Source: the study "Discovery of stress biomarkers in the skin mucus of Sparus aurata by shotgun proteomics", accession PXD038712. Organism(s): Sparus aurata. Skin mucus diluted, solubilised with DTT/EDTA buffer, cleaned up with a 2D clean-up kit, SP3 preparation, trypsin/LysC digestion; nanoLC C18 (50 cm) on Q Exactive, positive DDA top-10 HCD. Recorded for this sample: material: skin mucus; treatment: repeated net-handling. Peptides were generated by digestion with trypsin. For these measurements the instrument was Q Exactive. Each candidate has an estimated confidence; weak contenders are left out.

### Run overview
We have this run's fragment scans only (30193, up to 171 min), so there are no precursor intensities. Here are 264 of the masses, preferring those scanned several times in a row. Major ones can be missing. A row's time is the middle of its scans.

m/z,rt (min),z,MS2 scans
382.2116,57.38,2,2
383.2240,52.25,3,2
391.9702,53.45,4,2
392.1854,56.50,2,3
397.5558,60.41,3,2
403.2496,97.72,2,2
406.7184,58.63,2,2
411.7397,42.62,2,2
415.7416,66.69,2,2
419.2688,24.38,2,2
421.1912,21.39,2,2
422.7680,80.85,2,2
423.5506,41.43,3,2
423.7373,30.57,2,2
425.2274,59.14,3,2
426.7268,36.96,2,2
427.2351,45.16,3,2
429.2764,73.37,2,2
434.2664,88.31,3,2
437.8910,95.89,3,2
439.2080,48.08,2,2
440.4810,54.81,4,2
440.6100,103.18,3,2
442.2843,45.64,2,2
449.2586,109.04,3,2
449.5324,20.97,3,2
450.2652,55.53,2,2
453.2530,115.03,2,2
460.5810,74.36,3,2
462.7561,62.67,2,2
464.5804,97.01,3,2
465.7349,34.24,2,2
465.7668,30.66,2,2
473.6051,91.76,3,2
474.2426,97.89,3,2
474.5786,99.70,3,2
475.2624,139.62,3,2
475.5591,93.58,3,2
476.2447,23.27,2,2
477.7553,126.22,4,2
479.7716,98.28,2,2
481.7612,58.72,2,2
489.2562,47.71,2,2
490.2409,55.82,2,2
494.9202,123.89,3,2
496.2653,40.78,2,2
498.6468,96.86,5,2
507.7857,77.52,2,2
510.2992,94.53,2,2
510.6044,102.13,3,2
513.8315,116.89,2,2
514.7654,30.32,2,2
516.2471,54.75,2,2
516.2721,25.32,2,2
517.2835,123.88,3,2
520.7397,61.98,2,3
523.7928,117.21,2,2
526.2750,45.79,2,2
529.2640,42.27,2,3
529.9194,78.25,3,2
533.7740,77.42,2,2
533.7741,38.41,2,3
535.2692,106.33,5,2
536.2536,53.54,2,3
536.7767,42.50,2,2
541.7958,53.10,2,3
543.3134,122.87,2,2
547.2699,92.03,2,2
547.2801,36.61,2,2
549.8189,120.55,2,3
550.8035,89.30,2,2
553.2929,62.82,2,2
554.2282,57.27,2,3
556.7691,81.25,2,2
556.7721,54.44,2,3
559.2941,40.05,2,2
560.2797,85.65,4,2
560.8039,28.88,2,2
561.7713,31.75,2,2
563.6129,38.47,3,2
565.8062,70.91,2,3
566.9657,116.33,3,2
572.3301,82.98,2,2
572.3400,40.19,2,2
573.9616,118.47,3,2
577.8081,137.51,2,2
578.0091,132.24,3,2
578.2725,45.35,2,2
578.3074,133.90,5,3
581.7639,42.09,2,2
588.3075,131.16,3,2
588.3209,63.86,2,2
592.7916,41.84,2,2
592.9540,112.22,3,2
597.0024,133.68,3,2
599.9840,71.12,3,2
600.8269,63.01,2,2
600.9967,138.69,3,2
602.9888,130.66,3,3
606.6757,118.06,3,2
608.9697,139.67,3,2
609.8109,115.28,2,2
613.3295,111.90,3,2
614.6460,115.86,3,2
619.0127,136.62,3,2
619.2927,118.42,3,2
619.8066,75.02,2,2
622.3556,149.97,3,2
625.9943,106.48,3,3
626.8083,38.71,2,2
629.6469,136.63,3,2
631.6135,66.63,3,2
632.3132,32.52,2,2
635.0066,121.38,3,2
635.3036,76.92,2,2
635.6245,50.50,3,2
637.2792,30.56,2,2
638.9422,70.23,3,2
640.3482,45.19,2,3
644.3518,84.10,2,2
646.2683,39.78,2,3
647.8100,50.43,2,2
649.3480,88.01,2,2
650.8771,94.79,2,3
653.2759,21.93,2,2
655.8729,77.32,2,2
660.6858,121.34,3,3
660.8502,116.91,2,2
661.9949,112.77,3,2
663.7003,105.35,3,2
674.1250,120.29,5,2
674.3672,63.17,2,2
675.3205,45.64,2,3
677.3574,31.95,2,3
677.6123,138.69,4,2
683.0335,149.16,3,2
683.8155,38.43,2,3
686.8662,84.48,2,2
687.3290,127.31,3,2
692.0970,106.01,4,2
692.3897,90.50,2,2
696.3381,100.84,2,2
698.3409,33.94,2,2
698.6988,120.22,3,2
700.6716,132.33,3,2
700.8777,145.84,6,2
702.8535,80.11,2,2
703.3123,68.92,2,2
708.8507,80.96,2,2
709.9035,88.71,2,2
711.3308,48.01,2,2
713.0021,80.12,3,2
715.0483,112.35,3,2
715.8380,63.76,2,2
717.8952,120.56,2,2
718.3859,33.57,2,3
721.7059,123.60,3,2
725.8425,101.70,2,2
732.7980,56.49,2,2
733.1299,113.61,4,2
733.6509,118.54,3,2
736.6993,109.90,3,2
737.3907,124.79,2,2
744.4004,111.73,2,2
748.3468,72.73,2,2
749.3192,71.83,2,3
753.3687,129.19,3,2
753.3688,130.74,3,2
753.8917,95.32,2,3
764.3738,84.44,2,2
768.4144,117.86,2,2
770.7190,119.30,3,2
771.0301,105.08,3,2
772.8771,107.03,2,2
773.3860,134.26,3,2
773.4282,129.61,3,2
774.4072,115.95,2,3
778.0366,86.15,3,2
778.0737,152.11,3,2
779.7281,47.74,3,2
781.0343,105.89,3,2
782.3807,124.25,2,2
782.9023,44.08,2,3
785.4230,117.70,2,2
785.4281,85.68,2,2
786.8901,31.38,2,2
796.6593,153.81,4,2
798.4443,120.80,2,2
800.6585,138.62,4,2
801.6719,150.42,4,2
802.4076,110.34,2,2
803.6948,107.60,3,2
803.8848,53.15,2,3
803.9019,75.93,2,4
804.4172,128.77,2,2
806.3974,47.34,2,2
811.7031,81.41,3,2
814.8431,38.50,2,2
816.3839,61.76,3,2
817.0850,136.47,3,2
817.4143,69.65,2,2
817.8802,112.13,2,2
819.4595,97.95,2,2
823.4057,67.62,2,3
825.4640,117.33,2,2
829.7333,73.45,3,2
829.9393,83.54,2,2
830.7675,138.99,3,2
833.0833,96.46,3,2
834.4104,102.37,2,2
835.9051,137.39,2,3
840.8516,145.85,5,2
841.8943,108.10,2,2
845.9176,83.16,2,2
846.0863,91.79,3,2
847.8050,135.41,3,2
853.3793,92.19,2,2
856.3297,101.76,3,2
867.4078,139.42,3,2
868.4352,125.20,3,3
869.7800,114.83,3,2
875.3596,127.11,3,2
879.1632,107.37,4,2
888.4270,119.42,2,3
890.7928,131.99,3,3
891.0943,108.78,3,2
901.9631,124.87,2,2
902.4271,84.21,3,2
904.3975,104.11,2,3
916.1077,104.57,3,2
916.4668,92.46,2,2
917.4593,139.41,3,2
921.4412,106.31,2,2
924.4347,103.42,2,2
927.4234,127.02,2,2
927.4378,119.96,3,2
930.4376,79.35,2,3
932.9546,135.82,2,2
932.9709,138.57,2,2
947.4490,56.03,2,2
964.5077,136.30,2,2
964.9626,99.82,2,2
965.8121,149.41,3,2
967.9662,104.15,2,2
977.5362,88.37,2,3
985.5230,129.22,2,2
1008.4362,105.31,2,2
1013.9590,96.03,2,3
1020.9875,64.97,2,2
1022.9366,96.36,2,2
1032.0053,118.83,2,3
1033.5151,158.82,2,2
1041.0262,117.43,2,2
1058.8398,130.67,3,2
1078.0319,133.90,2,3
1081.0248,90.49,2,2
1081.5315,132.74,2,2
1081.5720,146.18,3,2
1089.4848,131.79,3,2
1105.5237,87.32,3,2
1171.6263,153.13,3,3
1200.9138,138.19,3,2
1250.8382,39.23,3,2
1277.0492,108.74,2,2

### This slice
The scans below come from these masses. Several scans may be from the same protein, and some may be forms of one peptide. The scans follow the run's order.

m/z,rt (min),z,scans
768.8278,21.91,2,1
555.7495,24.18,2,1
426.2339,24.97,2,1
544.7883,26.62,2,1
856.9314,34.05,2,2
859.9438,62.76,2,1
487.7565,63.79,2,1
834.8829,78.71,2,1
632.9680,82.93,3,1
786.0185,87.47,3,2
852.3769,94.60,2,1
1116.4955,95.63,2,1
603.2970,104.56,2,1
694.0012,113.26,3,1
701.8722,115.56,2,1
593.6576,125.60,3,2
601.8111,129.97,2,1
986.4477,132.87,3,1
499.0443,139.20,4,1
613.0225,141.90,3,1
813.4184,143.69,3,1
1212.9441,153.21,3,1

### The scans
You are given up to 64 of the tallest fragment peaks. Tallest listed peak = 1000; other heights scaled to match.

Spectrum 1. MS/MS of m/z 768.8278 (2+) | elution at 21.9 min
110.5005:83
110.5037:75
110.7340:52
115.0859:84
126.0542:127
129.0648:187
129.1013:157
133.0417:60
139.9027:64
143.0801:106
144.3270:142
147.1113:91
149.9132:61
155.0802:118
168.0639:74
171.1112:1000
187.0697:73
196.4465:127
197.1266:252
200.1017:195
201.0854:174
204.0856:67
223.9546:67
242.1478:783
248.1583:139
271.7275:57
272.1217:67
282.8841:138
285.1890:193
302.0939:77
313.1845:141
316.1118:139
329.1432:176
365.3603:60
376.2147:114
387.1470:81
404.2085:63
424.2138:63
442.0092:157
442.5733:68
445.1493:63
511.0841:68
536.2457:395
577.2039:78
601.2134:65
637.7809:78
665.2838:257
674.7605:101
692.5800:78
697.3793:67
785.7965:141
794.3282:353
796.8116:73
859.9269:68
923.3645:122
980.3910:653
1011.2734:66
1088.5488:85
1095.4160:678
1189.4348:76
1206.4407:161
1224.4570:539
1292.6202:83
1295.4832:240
Top candidate: LGAAEDGEEEC(+57.02)QTK
Match probability: 99%
Identified fragments: y1 147.1113; y2 248.1583; y3 376.2147; y4 536.2457; y5 665.2838; y6 794.3282; y7 923.3645; y8 980.3910; y9 1095.4160; y10 1224.4570; y11 1295.4832; b2 171.1112; b3 242.1478; b4 313.1845; y1-H2O 129.1013; y10-H2O 1206.4407; y12-H2O 2+ 674.7605; b5-H2O 424.2138; a4 285.1890; internal AA-CO 115.0859; internal GA 129.0648; internal AA 143.0801; internal GE 187.0697; internal GAA 200.1017; internal AE 201.0854; internal AAE 272.1217; internal EDG 302.0939; internal AED 316.1118; internal GAAE 329.1432; internal AAED 387.1470; internal GEEE 445.1493; immonium C(cam) 133.0417

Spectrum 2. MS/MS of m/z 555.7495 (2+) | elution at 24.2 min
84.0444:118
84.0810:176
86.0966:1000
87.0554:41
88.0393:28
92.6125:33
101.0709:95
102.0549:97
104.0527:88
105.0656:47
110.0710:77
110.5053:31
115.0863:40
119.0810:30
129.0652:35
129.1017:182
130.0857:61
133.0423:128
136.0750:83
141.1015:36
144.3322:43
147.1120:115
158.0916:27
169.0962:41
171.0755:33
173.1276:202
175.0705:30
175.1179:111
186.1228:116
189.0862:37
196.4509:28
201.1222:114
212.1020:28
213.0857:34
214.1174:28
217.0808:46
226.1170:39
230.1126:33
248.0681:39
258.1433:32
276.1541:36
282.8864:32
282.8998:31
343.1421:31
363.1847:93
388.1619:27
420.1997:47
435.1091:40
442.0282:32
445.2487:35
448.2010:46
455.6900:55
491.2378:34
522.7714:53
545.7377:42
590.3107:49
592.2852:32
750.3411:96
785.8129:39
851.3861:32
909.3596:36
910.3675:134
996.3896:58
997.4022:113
Top candidate: LSC(+57.02)C(+57.02)NLSEK
Match probability: 99%
Identified fragments: y1 147.1120; y2 276.1541; y3 363.1847; y5 590.3107; y6 750.3411; y7 910.3675; y7 2+ 455.6900; y8 997.4022; b2 201.1222; y1-H2O 129.1017; y1-NH3 130.0857; y2-H2O 258.1433; b3-H2O 343.1421; a2 173.1276; internal SE-CO 189.0862; internal SE 217.0808; internal SC(+57.02) 248.0681; internal C(+57.02)NL 388.1619; internal C(+57.02)C(+57.02)N 435.1091; immonium E-H2O 84.0444; immonium K-NH3 84.0810; immonium L/I 86.0966; immonium N 87.0554; immonium E 102.0549; immonium C(cam) 133.0423

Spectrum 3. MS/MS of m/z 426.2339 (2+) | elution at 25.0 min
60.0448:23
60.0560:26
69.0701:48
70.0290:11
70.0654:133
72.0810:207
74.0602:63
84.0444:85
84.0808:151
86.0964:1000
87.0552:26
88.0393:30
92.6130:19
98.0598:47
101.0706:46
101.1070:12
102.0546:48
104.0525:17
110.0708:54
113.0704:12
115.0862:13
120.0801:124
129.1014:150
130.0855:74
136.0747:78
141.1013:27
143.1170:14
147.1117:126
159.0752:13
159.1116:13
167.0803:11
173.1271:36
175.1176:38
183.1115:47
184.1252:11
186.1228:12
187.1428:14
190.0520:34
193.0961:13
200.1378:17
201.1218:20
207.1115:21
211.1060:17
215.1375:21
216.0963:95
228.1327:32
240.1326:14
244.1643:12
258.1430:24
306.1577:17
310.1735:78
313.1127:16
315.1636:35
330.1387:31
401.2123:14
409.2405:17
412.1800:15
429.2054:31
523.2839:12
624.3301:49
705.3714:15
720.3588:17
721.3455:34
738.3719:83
Top candidate: INTNVYK
Match probability: 99%
Identified fragments: y1 147.1117; y2 310.1735; y3 409.2405; y4 523.2839; y5 624.3301; y6 738.3719; b2 228.1327; y1-H2O 129.1014; y1-NH3 130.0855; y6-H2O 720.3588; y6-NH3 721.3455; b2-NH3 211.1060; a2 200.1378; internal NT 216.0963; internal TNV 315.1636; internal NTN 330.1387; internal NTNV 429.2054; immonium V 72.0810; immonium T 74.0602; immonium K-NH3 84.0808; immonium L/I 86.0964; immonium N 87.0552; immonium K 101.1070; immonium Y 136.0747

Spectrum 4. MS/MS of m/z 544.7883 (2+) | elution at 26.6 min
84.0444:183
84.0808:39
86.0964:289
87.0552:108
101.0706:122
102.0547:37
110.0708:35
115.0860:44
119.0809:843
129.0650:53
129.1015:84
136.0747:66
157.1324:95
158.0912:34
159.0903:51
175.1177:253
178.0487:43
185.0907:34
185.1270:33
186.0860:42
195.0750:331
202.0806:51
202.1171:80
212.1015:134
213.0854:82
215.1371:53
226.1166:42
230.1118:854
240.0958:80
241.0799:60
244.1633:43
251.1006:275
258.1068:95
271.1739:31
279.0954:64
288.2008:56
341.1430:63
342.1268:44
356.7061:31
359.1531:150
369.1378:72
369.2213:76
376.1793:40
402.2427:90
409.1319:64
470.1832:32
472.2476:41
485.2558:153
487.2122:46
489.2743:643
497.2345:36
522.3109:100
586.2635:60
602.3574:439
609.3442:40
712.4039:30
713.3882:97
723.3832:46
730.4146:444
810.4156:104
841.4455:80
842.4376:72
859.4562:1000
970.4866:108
Top candidate: TQEQISNIR
Match probability: 99%
Identified fragments: y1 175.1177; y2 288.2008; y3 402.2427; y4 489.2743; y5 602.3574; y6 730.4146; y7 859.4562; b2 230.1118; b3 359.1531; b4 487.2122; y1-NH3 158.0912; y2-NH3 271.1739; y4-NH3 472.2476; y6-H2O 712.4039; y6-NH3 713.3882; y6-H2O 2+ 356.7061; y7-H2O 841.4455; y7-NH3 842.4376; y8-NH3 970.4866; y8-H2O 2+ 485.2558; b2-H2O 212.1015; b2-NH3 213.0854; b3-H2O 341.1430; b3-NH3 342.1268; b4-NH3 470.1832; a2 202.1171; internal SN 202.0806; internal QE-H2O 240.0958; internal QE 258.1068; immonium E-H2O 84.0444; immonium L/I 86.0964; immonium N 87.0552; immonium Q 101.0706; immonium E 102.0547

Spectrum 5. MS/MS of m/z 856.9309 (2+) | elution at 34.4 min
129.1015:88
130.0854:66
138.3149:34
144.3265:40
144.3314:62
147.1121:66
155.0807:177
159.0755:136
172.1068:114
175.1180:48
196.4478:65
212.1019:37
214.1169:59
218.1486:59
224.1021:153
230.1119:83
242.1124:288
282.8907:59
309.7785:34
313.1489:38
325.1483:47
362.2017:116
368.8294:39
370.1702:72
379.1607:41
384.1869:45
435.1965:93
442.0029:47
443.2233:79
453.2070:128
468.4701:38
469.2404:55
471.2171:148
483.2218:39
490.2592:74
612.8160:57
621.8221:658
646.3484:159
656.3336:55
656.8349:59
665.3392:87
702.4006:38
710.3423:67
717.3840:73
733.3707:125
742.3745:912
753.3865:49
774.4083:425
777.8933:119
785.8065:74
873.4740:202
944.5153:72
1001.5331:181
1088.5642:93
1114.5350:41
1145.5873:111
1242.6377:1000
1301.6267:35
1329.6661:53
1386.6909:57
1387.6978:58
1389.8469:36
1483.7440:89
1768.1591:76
Top candidate: TGAPGSPGSGAVGAGVQGSAK
Match probability: 99%
Identified fragments: y1 147.1121; y2 218.1486; y4 362.2017; y5 490.2592; y7 646.3484; y8 717.3840; y9 774.4083; y10 873.4740; y11 944.5153; y12 1001.5331; y13 1088.5642; y14 1145.5873; y15 1242.6377; y15 2+ 621.8221; y16 1329.6661; y16 2+ 665.3392; y17 1386.6909; y18 1483.7440; y18 2+ 742.3745; y19 2+ 777.8933; b2 159.0755; b3 230.1119; b5 384.1869; b6 471.2171; y1-H2O 129.1015; y1-NH3 130.0854; y15-H2O 2+ 612.8160; y16-H2O 2+ 656.3336; y18-H2O 2+ 733.3707; b3-H2O 212.1019; b6-H2O 453.2070; a6 443.2233; internal PG 155.0807; internal PGS-H2O 224.1021; internal PGS 242.1124; internal APGS 313.1489; internal PGSGA 370.1702; internal PGSGAV 469.2404; y16-H2O 2+ isotope 656.8349; y17 isotope 1387.6978

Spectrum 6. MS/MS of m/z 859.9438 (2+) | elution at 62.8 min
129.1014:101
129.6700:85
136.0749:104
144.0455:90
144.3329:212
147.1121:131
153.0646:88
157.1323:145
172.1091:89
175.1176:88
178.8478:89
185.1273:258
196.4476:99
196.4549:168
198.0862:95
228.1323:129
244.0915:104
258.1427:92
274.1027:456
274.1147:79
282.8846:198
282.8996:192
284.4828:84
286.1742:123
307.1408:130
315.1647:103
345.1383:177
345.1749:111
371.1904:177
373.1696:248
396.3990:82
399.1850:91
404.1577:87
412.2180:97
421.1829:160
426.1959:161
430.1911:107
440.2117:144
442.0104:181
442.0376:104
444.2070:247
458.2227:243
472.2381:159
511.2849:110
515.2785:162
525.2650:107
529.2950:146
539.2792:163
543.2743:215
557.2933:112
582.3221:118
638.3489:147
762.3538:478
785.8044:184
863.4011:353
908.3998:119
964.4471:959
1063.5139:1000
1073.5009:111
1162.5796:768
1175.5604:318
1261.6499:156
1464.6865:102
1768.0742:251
Top candidate: IATGDVVVTTGGNLNC(+57.02)K
Match probability: 99%
Identified fragments: y1 147.1121; y2 307.1408; y3 421.1829; y7 762.3538; y8 863.4011; y9 964.4471; y10 1063.5139; y11 1162.5796; y12 1261.6499; b2 185.1273; b3 286.1742; b5 458.2227; b6 557.2933; y1-H2O 129.1014; y3-NH3 404.1577; b5-H2O 440.2117; b6-H2O 539.2792; b7-H2O 638.3489; a2 157.1323; a6 529.2950; internal NL 228.1323; internal TGD 274.1027; internal ATGD 345.1383; internal GDVV 371.1904; internal TGDV 373.1696

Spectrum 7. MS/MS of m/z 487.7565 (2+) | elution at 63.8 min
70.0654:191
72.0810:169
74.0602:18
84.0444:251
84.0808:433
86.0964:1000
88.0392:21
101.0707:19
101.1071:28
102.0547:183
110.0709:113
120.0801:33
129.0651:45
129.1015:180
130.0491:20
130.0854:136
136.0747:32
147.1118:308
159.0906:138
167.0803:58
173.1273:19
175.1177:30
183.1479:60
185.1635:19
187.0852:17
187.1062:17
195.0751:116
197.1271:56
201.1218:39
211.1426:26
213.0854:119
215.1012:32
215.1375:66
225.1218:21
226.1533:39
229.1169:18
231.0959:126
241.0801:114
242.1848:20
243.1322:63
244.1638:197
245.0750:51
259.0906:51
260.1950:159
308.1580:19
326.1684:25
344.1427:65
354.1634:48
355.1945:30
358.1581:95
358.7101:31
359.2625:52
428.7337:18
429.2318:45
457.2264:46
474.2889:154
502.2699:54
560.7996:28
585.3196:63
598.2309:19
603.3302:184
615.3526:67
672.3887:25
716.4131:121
Top candidate: EELEDVIK
Match probability: 99%
Identified fragments: y1 147.1118; y2 260.1950; y3 359.2625; y4 474.2889; y5 603.3302; y6 716.4131; y6 2+ 358.7101; b2 259.0906; y1-H2O 129.1015; y1-NH3 130.0854; y2-H2O 242.1848; y5-H2O 585.3196; b2-H2O 241.0801; b3-H2O 354.1634; b5-H2O 598.2309; a1 102.0547; a2 231.0959; internal DV-CO 187.1062; internal DV 215.1012; internal EL-CO 215.1375; internal EL-H2O 225.1218; internal EL 243.1322; internal ED 245.0750; internal EDV 344.1427; internal LED 358.1581; internal LEDV 457.2264; immonium V 72.0810; immonium E-H2O 84.0444; immonium K-NH3 84.0808; immonium L/I 86.0964; immonium D 88.0392; immonium K 101.1071

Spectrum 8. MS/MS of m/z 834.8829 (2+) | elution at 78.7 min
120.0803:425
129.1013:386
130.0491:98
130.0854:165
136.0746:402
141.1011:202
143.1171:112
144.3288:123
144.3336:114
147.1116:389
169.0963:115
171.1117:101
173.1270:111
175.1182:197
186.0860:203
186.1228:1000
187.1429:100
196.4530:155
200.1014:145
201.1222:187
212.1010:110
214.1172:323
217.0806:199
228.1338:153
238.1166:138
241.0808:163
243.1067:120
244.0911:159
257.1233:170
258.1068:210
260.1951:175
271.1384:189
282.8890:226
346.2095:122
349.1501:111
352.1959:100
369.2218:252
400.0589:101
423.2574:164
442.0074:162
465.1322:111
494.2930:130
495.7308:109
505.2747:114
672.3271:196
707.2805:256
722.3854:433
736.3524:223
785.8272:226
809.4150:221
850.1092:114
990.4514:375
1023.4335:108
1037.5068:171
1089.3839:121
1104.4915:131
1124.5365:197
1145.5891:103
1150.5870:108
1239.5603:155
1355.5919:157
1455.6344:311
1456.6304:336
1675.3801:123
Top candidate: NVTDDSNNSPMAYIK
Match probability: 99%
Identified fragments: y1 147.1116; y2 260.1951; y3 423.2574; y4 494.2930; y6 722.3854; y7 809.4150; y9 1037.5068; y10 1124.5365; y11 1239.5603; y13 1455.6344; b2 214.1172; y1-H2O 129.1013; y1-NH3 130.0854; a2 186.1228; immonium Y 136.0746; y13 isotope 1456.6304

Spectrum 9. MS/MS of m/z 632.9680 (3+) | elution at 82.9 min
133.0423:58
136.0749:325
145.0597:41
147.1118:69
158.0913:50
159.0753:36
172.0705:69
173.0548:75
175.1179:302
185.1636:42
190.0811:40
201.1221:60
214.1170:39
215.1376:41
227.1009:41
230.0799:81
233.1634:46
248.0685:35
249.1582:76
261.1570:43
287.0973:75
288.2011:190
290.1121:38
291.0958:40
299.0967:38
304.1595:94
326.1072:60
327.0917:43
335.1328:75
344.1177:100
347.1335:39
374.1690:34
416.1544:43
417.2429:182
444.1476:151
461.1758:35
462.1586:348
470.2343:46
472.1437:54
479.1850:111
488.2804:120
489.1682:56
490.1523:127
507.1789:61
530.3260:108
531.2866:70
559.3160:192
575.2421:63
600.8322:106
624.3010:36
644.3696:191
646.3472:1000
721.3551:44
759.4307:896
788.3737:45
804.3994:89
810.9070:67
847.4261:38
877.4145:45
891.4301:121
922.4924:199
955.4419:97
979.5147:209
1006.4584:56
Top candidate: FLYHGTSAESC(+57.02)NLIER
Match probability: 99%
Identified fragments: y1 175.1179; y2 304.1595; y3 417.2429; y4 530.3260; y5 644.3696; y6 804.3994; y7 891.4301; b2 261.1570; b8 877.4145; b9 1006.4584; y1-NH3 158.0913; b7-H2O 788.3737; a2 233.1634; immonium C(cam) 133.0423; immonium Y 136.0749

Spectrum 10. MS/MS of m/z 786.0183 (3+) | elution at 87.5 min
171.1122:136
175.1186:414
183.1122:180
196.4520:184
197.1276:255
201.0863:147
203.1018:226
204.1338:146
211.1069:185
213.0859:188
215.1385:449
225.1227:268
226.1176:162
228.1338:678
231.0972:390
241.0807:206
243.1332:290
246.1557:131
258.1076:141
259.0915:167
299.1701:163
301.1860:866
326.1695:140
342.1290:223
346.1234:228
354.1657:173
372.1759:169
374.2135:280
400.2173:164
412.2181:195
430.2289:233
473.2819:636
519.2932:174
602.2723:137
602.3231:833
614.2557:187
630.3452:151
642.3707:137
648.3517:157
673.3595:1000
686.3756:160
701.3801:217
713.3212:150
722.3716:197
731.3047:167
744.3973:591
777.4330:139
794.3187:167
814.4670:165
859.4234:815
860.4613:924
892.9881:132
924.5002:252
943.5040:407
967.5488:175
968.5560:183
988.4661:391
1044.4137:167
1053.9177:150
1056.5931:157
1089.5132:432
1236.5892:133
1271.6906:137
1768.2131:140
Top candidate: none found

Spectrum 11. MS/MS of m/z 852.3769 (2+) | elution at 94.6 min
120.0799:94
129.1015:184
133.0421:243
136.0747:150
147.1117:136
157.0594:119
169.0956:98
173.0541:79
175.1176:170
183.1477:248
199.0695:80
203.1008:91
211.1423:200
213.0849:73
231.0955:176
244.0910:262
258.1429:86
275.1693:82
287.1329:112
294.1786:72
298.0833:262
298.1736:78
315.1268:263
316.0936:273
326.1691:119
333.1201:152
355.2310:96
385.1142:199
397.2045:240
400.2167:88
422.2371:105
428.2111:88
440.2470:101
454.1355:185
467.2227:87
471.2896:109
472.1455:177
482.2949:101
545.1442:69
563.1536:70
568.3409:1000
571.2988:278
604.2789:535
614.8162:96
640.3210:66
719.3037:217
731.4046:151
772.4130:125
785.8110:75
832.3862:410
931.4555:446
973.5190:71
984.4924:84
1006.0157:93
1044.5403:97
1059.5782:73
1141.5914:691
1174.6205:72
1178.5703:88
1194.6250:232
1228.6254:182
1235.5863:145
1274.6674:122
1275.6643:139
Top candidate: C(+39.99)TAC(+57.02)SPIVLDHYER
Match probability: 70%
Identified fragments: y1 175.1176; y3 467.2227; y4 604.2789; y5 719.3037; y6 832.3862; y7 931.4555; y8 1044.5403; y9 1141.5914; y9 2+ 571.2988; y10 1228.6254; y10 2+ 614.8162; b3 316.0936; b5 563.1536; y2-NH3 287.1329; b3-H2O 298.0833; b5-H2O 545.1442; internal SPI 298.1736; internal TAC(+57.02) 333.1201; immonium C(cam) 133.0421; immonium Y 136.0747

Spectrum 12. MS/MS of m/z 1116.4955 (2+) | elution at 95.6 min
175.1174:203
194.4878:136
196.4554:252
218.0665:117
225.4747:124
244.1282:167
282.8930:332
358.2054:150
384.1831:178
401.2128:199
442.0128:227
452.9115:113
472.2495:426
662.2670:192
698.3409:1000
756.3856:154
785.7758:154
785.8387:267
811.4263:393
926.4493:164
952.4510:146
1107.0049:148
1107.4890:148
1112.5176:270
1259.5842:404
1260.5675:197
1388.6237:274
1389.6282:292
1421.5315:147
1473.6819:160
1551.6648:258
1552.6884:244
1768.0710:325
Top candidate: unidentified

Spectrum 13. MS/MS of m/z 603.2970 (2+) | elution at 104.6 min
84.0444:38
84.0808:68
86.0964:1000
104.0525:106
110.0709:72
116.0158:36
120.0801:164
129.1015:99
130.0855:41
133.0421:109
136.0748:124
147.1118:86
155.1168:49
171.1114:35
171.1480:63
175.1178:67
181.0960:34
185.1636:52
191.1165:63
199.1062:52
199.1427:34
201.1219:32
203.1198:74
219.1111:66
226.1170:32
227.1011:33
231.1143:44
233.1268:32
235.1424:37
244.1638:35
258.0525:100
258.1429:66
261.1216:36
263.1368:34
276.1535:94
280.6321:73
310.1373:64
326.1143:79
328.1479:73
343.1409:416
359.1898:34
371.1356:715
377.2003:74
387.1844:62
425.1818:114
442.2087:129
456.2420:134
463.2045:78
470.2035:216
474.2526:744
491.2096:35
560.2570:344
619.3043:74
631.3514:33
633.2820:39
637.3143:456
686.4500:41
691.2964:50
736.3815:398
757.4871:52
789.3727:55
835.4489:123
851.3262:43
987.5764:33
Top candidate: C(+57.02)N(-17.03)LVVYPTEK
Match probability: 70%
Identified fragments: y1 147.1118; y2 276.1535; y3 377.2003; y4 474.2526; y5 637.3143; y6 736.3815; y7 835.4489; b2 258.0525; b3 371.1356; b4 470.2035; y1-H2O 129.1015; y1-NH3 130.0855; y2-H2O 258.1429; y3-H2O 359.1898; y4-H2O 456.2420; y5-H2O 619.3043; a1 133.0421; a3 343.1409; a4 442.2087; internal PT-CO 171.1114; internal VV-CO 171.1480; internal PT-H2O 181.0960; internal PT 199.1062; internal VV 199.1427; internal YP-CO 233.1268; internal VY-CO 235.1424; internal YP 261.1216; internal VY 263.1368; internal PTE-H2O 310.1373; internal PTE 328.1479; internal YPTE 491.2096; immonium E-H2O 84.0444; immonium K-NH3 84.0808; immonium L/I 86.0964; immonium Y 136.0748

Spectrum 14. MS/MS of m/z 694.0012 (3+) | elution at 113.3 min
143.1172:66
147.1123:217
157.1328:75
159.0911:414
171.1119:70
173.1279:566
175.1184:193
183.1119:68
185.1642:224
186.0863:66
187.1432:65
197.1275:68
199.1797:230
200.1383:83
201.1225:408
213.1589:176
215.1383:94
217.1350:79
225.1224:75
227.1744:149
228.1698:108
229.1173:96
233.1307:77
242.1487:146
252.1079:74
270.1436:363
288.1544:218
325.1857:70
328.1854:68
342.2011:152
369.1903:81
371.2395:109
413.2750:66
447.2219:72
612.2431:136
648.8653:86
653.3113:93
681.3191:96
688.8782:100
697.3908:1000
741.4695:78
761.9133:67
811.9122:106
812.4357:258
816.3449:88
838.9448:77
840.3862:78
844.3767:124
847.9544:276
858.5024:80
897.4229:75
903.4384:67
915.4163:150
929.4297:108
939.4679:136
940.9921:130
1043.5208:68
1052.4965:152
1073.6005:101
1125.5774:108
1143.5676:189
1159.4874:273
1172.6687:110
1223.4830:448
Top candidate: NHTLALTEDGIAYSFGENK
Match probability: 90%
Identified fragments: y1 147.1123; y4 447.2219; y6 681.3191; y7 844.3767; y8 915.4163; b2 252.1079; b10 1052.4965

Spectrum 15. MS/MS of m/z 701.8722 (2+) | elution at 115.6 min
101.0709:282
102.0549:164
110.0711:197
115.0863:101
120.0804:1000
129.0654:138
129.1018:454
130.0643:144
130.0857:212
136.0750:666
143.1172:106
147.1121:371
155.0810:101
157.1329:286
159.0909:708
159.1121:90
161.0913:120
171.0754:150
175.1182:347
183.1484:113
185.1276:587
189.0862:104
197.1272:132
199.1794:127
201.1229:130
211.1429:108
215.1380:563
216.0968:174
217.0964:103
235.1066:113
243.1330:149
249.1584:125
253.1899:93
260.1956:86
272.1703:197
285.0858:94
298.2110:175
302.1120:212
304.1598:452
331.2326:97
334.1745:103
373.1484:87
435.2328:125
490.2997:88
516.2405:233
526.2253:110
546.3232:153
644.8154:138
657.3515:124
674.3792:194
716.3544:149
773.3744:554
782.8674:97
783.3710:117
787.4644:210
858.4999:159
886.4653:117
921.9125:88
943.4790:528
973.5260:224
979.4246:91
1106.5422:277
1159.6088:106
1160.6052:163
Top candidate: EIWDAIQSGAALK selected as M+1
Match probability: 99%
Identified fragments: y1 147.1121; y2 260.1956; y3 331.2326; y6 546.3232; y7 674.3792; y8 787.4644; y9 858.4999; y10 973.5260; y11 1159.6088; b2 243.1330; y1-H2O 129.1018; y1-NH3 130.0857; y7-NH3 657.3515; b4-H2O 526.2253; a1 102.0549; a2 215.1380; internal SGA 216.0968; internal WDA 373.1484; immonium Q 101.0709; immonium W 159.0909; y11 isotope 1160.6052

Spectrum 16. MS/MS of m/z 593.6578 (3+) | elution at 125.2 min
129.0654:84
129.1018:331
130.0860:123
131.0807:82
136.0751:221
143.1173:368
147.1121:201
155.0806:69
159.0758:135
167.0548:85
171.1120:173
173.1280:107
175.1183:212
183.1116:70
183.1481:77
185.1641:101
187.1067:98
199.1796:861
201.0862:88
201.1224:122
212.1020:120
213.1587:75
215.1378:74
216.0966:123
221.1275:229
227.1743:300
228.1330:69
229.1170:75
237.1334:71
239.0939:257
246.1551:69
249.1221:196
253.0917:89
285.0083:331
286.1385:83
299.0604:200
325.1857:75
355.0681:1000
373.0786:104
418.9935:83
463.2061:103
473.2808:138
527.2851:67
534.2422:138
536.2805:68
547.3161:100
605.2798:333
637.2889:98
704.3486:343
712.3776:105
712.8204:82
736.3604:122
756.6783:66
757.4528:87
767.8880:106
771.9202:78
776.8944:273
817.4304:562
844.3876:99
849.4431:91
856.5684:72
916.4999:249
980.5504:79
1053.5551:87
Top candidate: LIEALADHVIVAAAC(+57.02)GR
Match probability: 99%
Identified fragments: y1 175.1183; y4 463.2061; y5 534.2422; y6 605.2798; y7 704.3486; y8 817.4304; y9 916.4999; y10 1053.5551; y10 2+ 527.2851; y14 2+ 712.3776; y15 2+ 776.8944; b2 227.1743; y15-H2O 2+ 767.8880; a2 199.1796

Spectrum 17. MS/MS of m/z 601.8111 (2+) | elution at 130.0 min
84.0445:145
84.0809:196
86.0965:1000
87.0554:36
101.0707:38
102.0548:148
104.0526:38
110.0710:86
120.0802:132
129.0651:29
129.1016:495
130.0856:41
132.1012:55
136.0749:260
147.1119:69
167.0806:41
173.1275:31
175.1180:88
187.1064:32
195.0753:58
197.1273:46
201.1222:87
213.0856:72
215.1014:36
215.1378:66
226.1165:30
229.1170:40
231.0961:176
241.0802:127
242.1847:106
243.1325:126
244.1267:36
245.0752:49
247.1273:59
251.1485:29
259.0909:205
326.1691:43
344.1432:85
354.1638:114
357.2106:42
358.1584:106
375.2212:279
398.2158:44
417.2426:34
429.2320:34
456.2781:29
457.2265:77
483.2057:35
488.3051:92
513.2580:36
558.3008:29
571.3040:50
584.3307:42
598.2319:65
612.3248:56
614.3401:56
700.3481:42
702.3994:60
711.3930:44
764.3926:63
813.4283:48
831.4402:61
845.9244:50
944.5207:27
Compared with scan 7, this peptide measures about 228.11 Da heavier. The peaks in common include that scan's b2. Moved by the same mass: that scan's y1 to 375.2212 (y3 here), y2 to 488.3051 (y4 here), y4 to 702.3994 (y6 here), y5 to 831.4402 (y7 here), y6 to 944.5207 (y8 here).
Top candidate: EELEDVIKDI
Match probability: 99%
Identified fragments: y1 132.1012; y2 247.1273; y3 375.2212; y4 488.3051; y6 702.3994; y7 831.4402; y8 944.5207; b2 259.0909; y2-H2O 229.1170; y3-H2O 357.2106; y7-H2O 813.4283; b2-H2O 241.0802; b3-H2O 354.1638; b4-H2O 483.2057; b5-H2O 598.2319; a1 102.0548; a2 231.0961; internal DV-CO 187.1064; internal DV 215.1014; internal EL-CO 215.1378; internal IK 242.1847; internal EL 243.1325; internal KD 244.1267; internal ED 245.0752; internal EDV 344.1432; internal LED 358.1584; internal DVIK 456.2781; internal LEDV 457.2265; immonium E-H2O 84.0445; immonium K-NH3 84.0809; immonium L/I 86.0965

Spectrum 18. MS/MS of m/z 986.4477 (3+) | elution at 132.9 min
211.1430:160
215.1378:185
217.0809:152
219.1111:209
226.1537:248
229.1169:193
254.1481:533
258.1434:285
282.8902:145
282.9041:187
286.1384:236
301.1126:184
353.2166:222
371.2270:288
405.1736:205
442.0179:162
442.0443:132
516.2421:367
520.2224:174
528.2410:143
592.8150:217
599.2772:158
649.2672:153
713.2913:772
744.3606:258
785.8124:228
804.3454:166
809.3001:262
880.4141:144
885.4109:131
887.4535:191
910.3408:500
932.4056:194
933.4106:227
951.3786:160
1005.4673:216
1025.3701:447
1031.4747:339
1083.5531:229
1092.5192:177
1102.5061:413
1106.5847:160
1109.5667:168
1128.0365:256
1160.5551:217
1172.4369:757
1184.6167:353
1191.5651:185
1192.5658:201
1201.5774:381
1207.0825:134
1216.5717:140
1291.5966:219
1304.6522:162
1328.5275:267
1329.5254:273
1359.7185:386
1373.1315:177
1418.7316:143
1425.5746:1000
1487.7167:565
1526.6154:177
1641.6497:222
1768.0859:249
Top candidate: AFGEVDGQQVAVIDTPGVFDTC(+57.02)EDEEK selected as M+2
Match probability: 99%
Identified fragments: y4 520.2224; y5 649.2672; y6 809.3001; y7 910.3408; y8 1025.3701; y9 1172.4369; y11 1328.5275; y12 1425.5746; y12 2+ 713.2913; y13 1526.6154; y14 1641.6497; b2 219.1111; b4 405.1736; b8 804.3454; b9 932.4056; b10 1031.4747; b11 1102.5061; b12 1201.5774; y2-H2O 258.1434; internal DT 217.0809; internal EV 229.1169; internal PGV 254.1481; internal GEV 286.1384; internal DGQ 301.1126; internal PGVFD 516.2421; b9 isotope 933.4106; y11 isotope 1329.5254

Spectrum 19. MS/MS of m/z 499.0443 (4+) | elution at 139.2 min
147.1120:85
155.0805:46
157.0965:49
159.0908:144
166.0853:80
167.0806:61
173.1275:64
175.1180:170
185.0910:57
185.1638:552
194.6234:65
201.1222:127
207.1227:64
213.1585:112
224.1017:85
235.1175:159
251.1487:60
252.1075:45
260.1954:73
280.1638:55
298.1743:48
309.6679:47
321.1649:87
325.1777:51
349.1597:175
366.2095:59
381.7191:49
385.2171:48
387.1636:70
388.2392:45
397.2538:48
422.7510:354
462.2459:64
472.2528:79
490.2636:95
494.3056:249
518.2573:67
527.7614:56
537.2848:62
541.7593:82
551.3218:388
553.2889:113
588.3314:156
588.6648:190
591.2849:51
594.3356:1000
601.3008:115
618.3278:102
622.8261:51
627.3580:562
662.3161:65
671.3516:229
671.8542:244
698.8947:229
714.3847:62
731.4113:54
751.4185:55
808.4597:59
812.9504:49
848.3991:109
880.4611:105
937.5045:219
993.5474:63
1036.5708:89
Top candidate: LVEVRPLINDLLTEGRR
Match probability: 99%
Identified fragments: y1 175.1180; y3 388.2392; y3 2+ 194.6234; y5 618.3278; y5 2+ 309.6679; y6 731.4113; y6 2+ 366.2095; y7 2+ 422.7510; y9 2+ 537.2848; y12 2+ 698.8947; y14 3+ 551.3218; y15 3+ 594.3356; y16 3+ 627.3580; b2 213.1585; y5-NH3 601.3008; y6-NH3 714.3847; a2 185.1638; internal EVR 385.2171

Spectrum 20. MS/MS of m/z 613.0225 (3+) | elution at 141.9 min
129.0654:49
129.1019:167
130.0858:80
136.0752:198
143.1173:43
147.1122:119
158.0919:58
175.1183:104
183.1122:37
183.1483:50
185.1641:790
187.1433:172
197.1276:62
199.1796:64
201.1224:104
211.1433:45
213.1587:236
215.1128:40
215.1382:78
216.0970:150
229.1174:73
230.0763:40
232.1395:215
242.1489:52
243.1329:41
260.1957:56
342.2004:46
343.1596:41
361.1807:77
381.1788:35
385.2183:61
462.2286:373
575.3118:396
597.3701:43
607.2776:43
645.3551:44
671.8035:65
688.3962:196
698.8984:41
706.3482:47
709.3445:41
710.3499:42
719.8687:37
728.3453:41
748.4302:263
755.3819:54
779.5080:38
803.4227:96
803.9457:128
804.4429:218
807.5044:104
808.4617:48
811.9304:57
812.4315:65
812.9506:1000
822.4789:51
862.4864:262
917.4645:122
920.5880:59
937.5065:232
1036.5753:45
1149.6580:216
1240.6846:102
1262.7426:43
Relative to scan 19, the neutral mass is about 156.10 Da lighter. Shared peaks include that scan's b2 and y1. Moved by the same mass: that scan's y3 to 232.1395 (y2 here), y5 to 462.2286 (y4 here), y6 to 575.3118 (y5 here).
Top candidate: LVEVRPLINDLLTEGR
Match probability: 99%
Identified fragments: y1 175.1183; y2 232.1395; y3 361.1807; y4 462.2286; y5 575.3118; y6 688.3962; y7 803.4227; y8 917.4645; y11 1240.6846; y12 2+ 698.8984; y13 2+ 748.4302; y14 2+ 812.9506; y15 2+ 862.4864; b2 213.1587; b3 342.2004; b5 597.3701; b7 807.5044; b8 920.5880; b10 1149.6580; b11 1262.7426; y1-NH3 158.0919; y2-NH3 215.1128; y14-H2O 2+ 803.9457; y14-NH3 2+ 804.4429; a2 185.1641; a7 779.5080; internal PL-CO 183.1483; internal LT-CO 187.1433; internal LT-H2O 197.1276; internal VE-CO 201.1224; internal PL 211.1433; internal LT 215.1382; internal VE 229.1174; internal ND 230.0763; internal IND 343.1596; internal EVR 385.2183

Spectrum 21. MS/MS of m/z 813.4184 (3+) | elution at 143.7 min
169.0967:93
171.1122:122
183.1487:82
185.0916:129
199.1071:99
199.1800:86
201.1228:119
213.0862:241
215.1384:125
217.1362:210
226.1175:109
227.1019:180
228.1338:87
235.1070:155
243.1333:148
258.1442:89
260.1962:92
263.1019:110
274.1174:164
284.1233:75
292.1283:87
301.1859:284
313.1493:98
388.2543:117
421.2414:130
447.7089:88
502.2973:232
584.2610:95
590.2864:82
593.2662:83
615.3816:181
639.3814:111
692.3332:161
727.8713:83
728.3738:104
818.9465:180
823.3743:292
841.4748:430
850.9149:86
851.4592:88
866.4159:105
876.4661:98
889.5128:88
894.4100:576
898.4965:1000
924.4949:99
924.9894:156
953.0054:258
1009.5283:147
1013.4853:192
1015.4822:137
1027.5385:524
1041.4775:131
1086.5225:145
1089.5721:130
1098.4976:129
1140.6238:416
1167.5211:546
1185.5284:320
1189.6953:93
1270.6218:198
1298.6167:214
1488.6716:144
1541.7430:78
Top candidate: YRDASVMAFGSILEGPELNQLK
Match probability: 99%
Identified fragments: y2 260.1962; y3 388.2543; y4 502.2973; y5 615.3816; y7 841.4748; y7 2+ 421.2414; y8 898.4965; y9 1027.5385; y10 1140.6238; b5 593.2662; b6 692.3332; b7 823.3743; b8 894.4100; b8 2+ 447.7089; b9 1041.4775; b10 1098.4976; b11 1185.5284; b12 1298.6167; y9-H2O 1009.5283; b11-H2O 1167.5211; b11-H2O 2+ 584.2610; a8 866.4159; a9 1013.4853; a12 1270.6218; internal PE-CO 199.1071; internal SI 201.1228; internal LE-CO 215.1384; internal PE 227.1019; internal LN 228.1338; internal LE 243.1333; internal ASV 258.1442; internal FGS-H2O 274.1174; internal EGP 284.1233; internal FGS 292.1283

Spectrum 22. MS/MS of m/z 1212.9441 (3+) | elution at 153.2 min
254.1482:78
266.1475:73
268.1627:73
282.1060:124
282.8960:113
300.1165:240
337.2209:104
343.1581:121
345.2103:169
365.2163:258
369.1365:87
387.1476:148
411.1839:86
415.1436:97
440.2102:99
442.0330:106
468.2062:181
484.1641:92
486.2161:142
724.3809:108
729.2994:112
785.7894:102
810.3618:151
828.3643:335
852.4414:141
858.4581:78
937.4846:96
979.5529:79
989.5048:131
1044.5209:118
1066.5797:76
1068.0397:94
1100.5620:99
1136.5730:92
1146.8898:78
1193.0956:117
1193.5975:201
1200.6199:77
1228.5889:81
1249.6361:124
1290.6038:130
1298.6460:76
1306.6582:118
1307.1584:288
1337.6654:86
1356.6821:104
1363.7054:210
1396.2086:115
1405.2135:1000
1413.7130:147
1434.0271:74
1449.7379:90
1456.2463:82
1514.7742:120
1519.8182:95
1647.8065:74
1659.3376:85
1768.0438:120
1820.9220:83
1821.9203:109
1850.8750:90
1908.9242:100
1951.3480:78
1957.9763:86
Top candidate: GAVDPSDSVPPTDSLLQHWDSTVTTLIQMSITPK
Match probability: 90%
Identified fragments: y3 345.2103; y14 1519.8182; y16 1820.9220; y17 1957.9763; y24 2+ 1356.6821; y25 2+ 1405.2135; y30 2+ 1647.8065; b4 343.1581; b5 440.2102; b8 729.2994; b9 828.3643; y25-H2O 2+ 1396.2086; b9-H2O 810.3618; internal DPS-H2O 282.1060; internal DPS 300.1165; internal PSDS 387.1476; internal PPTD 411.1839; internal DPSD 415.1436; internal PSDSV 486.2161; y16 isotope 1821.9203

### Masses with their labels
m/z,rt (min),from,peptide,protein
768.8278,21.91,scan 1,LGAAEDGEEEC(+57.02)QTK,si:ch73-54f23.2
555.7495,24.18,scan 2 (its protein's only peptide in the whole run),LSC(+57.02)C(+57.02)NLSEK,NACHT domain-containing protein (A0A671YQF8) (rests on one peptide)
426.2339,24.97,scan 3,INTNVYK,UQCC2
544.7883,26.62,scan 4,TQEQISNIR,LASP1
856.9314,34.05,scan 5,TGAPGSPGSGAVGAGVQGSAK,DYNC1LI2
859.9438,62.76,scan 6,IATGDVVVTTGGNLNC(+57.02)K,Poly [ADP-ribose] polymerase (A0A671UH22)
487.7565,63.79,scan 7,EELEDVIK,PSMA5
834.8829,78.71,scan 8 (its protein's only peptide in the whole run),NVTDDSNNSPMAYIK,E2F4 (rests on one peptide)
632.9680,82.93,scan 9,FLYHGTSAESC(+57.02)NLIER,Poly [ADP-ribose] polymerase (A0A671UH22)
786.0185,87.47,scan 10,unknown,-
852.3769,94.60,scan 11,C(+39.99)TAC(+57.02)SPIVLDHYER (uncertain),"ATG7, if the peptide is right"
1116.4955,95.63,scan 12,unknown,-
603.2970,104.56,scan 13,C(+57.02)N(-17.03)LVVYPTEK (uncertain),"LASP1, if the peptide is right"
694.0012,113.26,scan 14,NHTLALTEDGIAYSFGENK,RCC2
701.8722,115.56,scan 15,EIWDAIQSGAALK selected as M+1,ATG7
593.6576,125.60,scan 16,LIEALADHVIVAAAC(+57.02)GR,RCC2
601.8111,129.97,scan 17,EELEDVIKDI,PSMA5
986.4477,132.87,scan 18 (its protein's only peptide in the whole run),AFGEVDGQQVAVIDTPGVFDTC(+57.02)EDEEK selected as M+2,AIG1-type G domain-containing protein (A0A671X3B5) (rests on one peptide)
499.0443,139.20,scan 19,LVEVRPLINDLLTEGRR,KPNB1
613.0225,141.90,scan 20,LVEVRPLINDLLTEGR,KPNB1
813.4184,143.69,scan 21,YRDASVMAFGSILEGPELNQLK,KPNB1
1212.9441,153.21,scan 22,GAVDPSDSVPPTDSLLQHWDSTVTTLIQMSITPK,si:ch73-54f23.2

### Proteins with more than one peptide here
- Scans 1 and 22: 2 peptides of INO80 complex subunit E (si:ch73-54f23.2, A0A671YJC8). These scans cover residues 116-149 and 166-179 of its 508 residues.
- Scans 6 and 9: 2 peptides of Poly [ADP-ribose] polymerase (A0A671UH22). These scans cover residues 192-208 and 578-593 of its 697 residues.
- Scans 7 and 17: 2 peptides of Proteasome subunit alpha type (PSMA5, A0A2R2YUM3). These scans cover residues 232-241 of its 241 residues.
- Scans 14 and 16: 2 peptides of Regulator of chromosome condensation 2 (RCC2, A0A671VEK8). These scans cover residues 177-212 of its 504 residues.
- Scans 19, 20 and 21: 3 peptides of Karyopherin (importin) beta 1 (KPNB1, A0A671W3J0). These scans cover residues 382-403 and 836-852 of its 876 residues.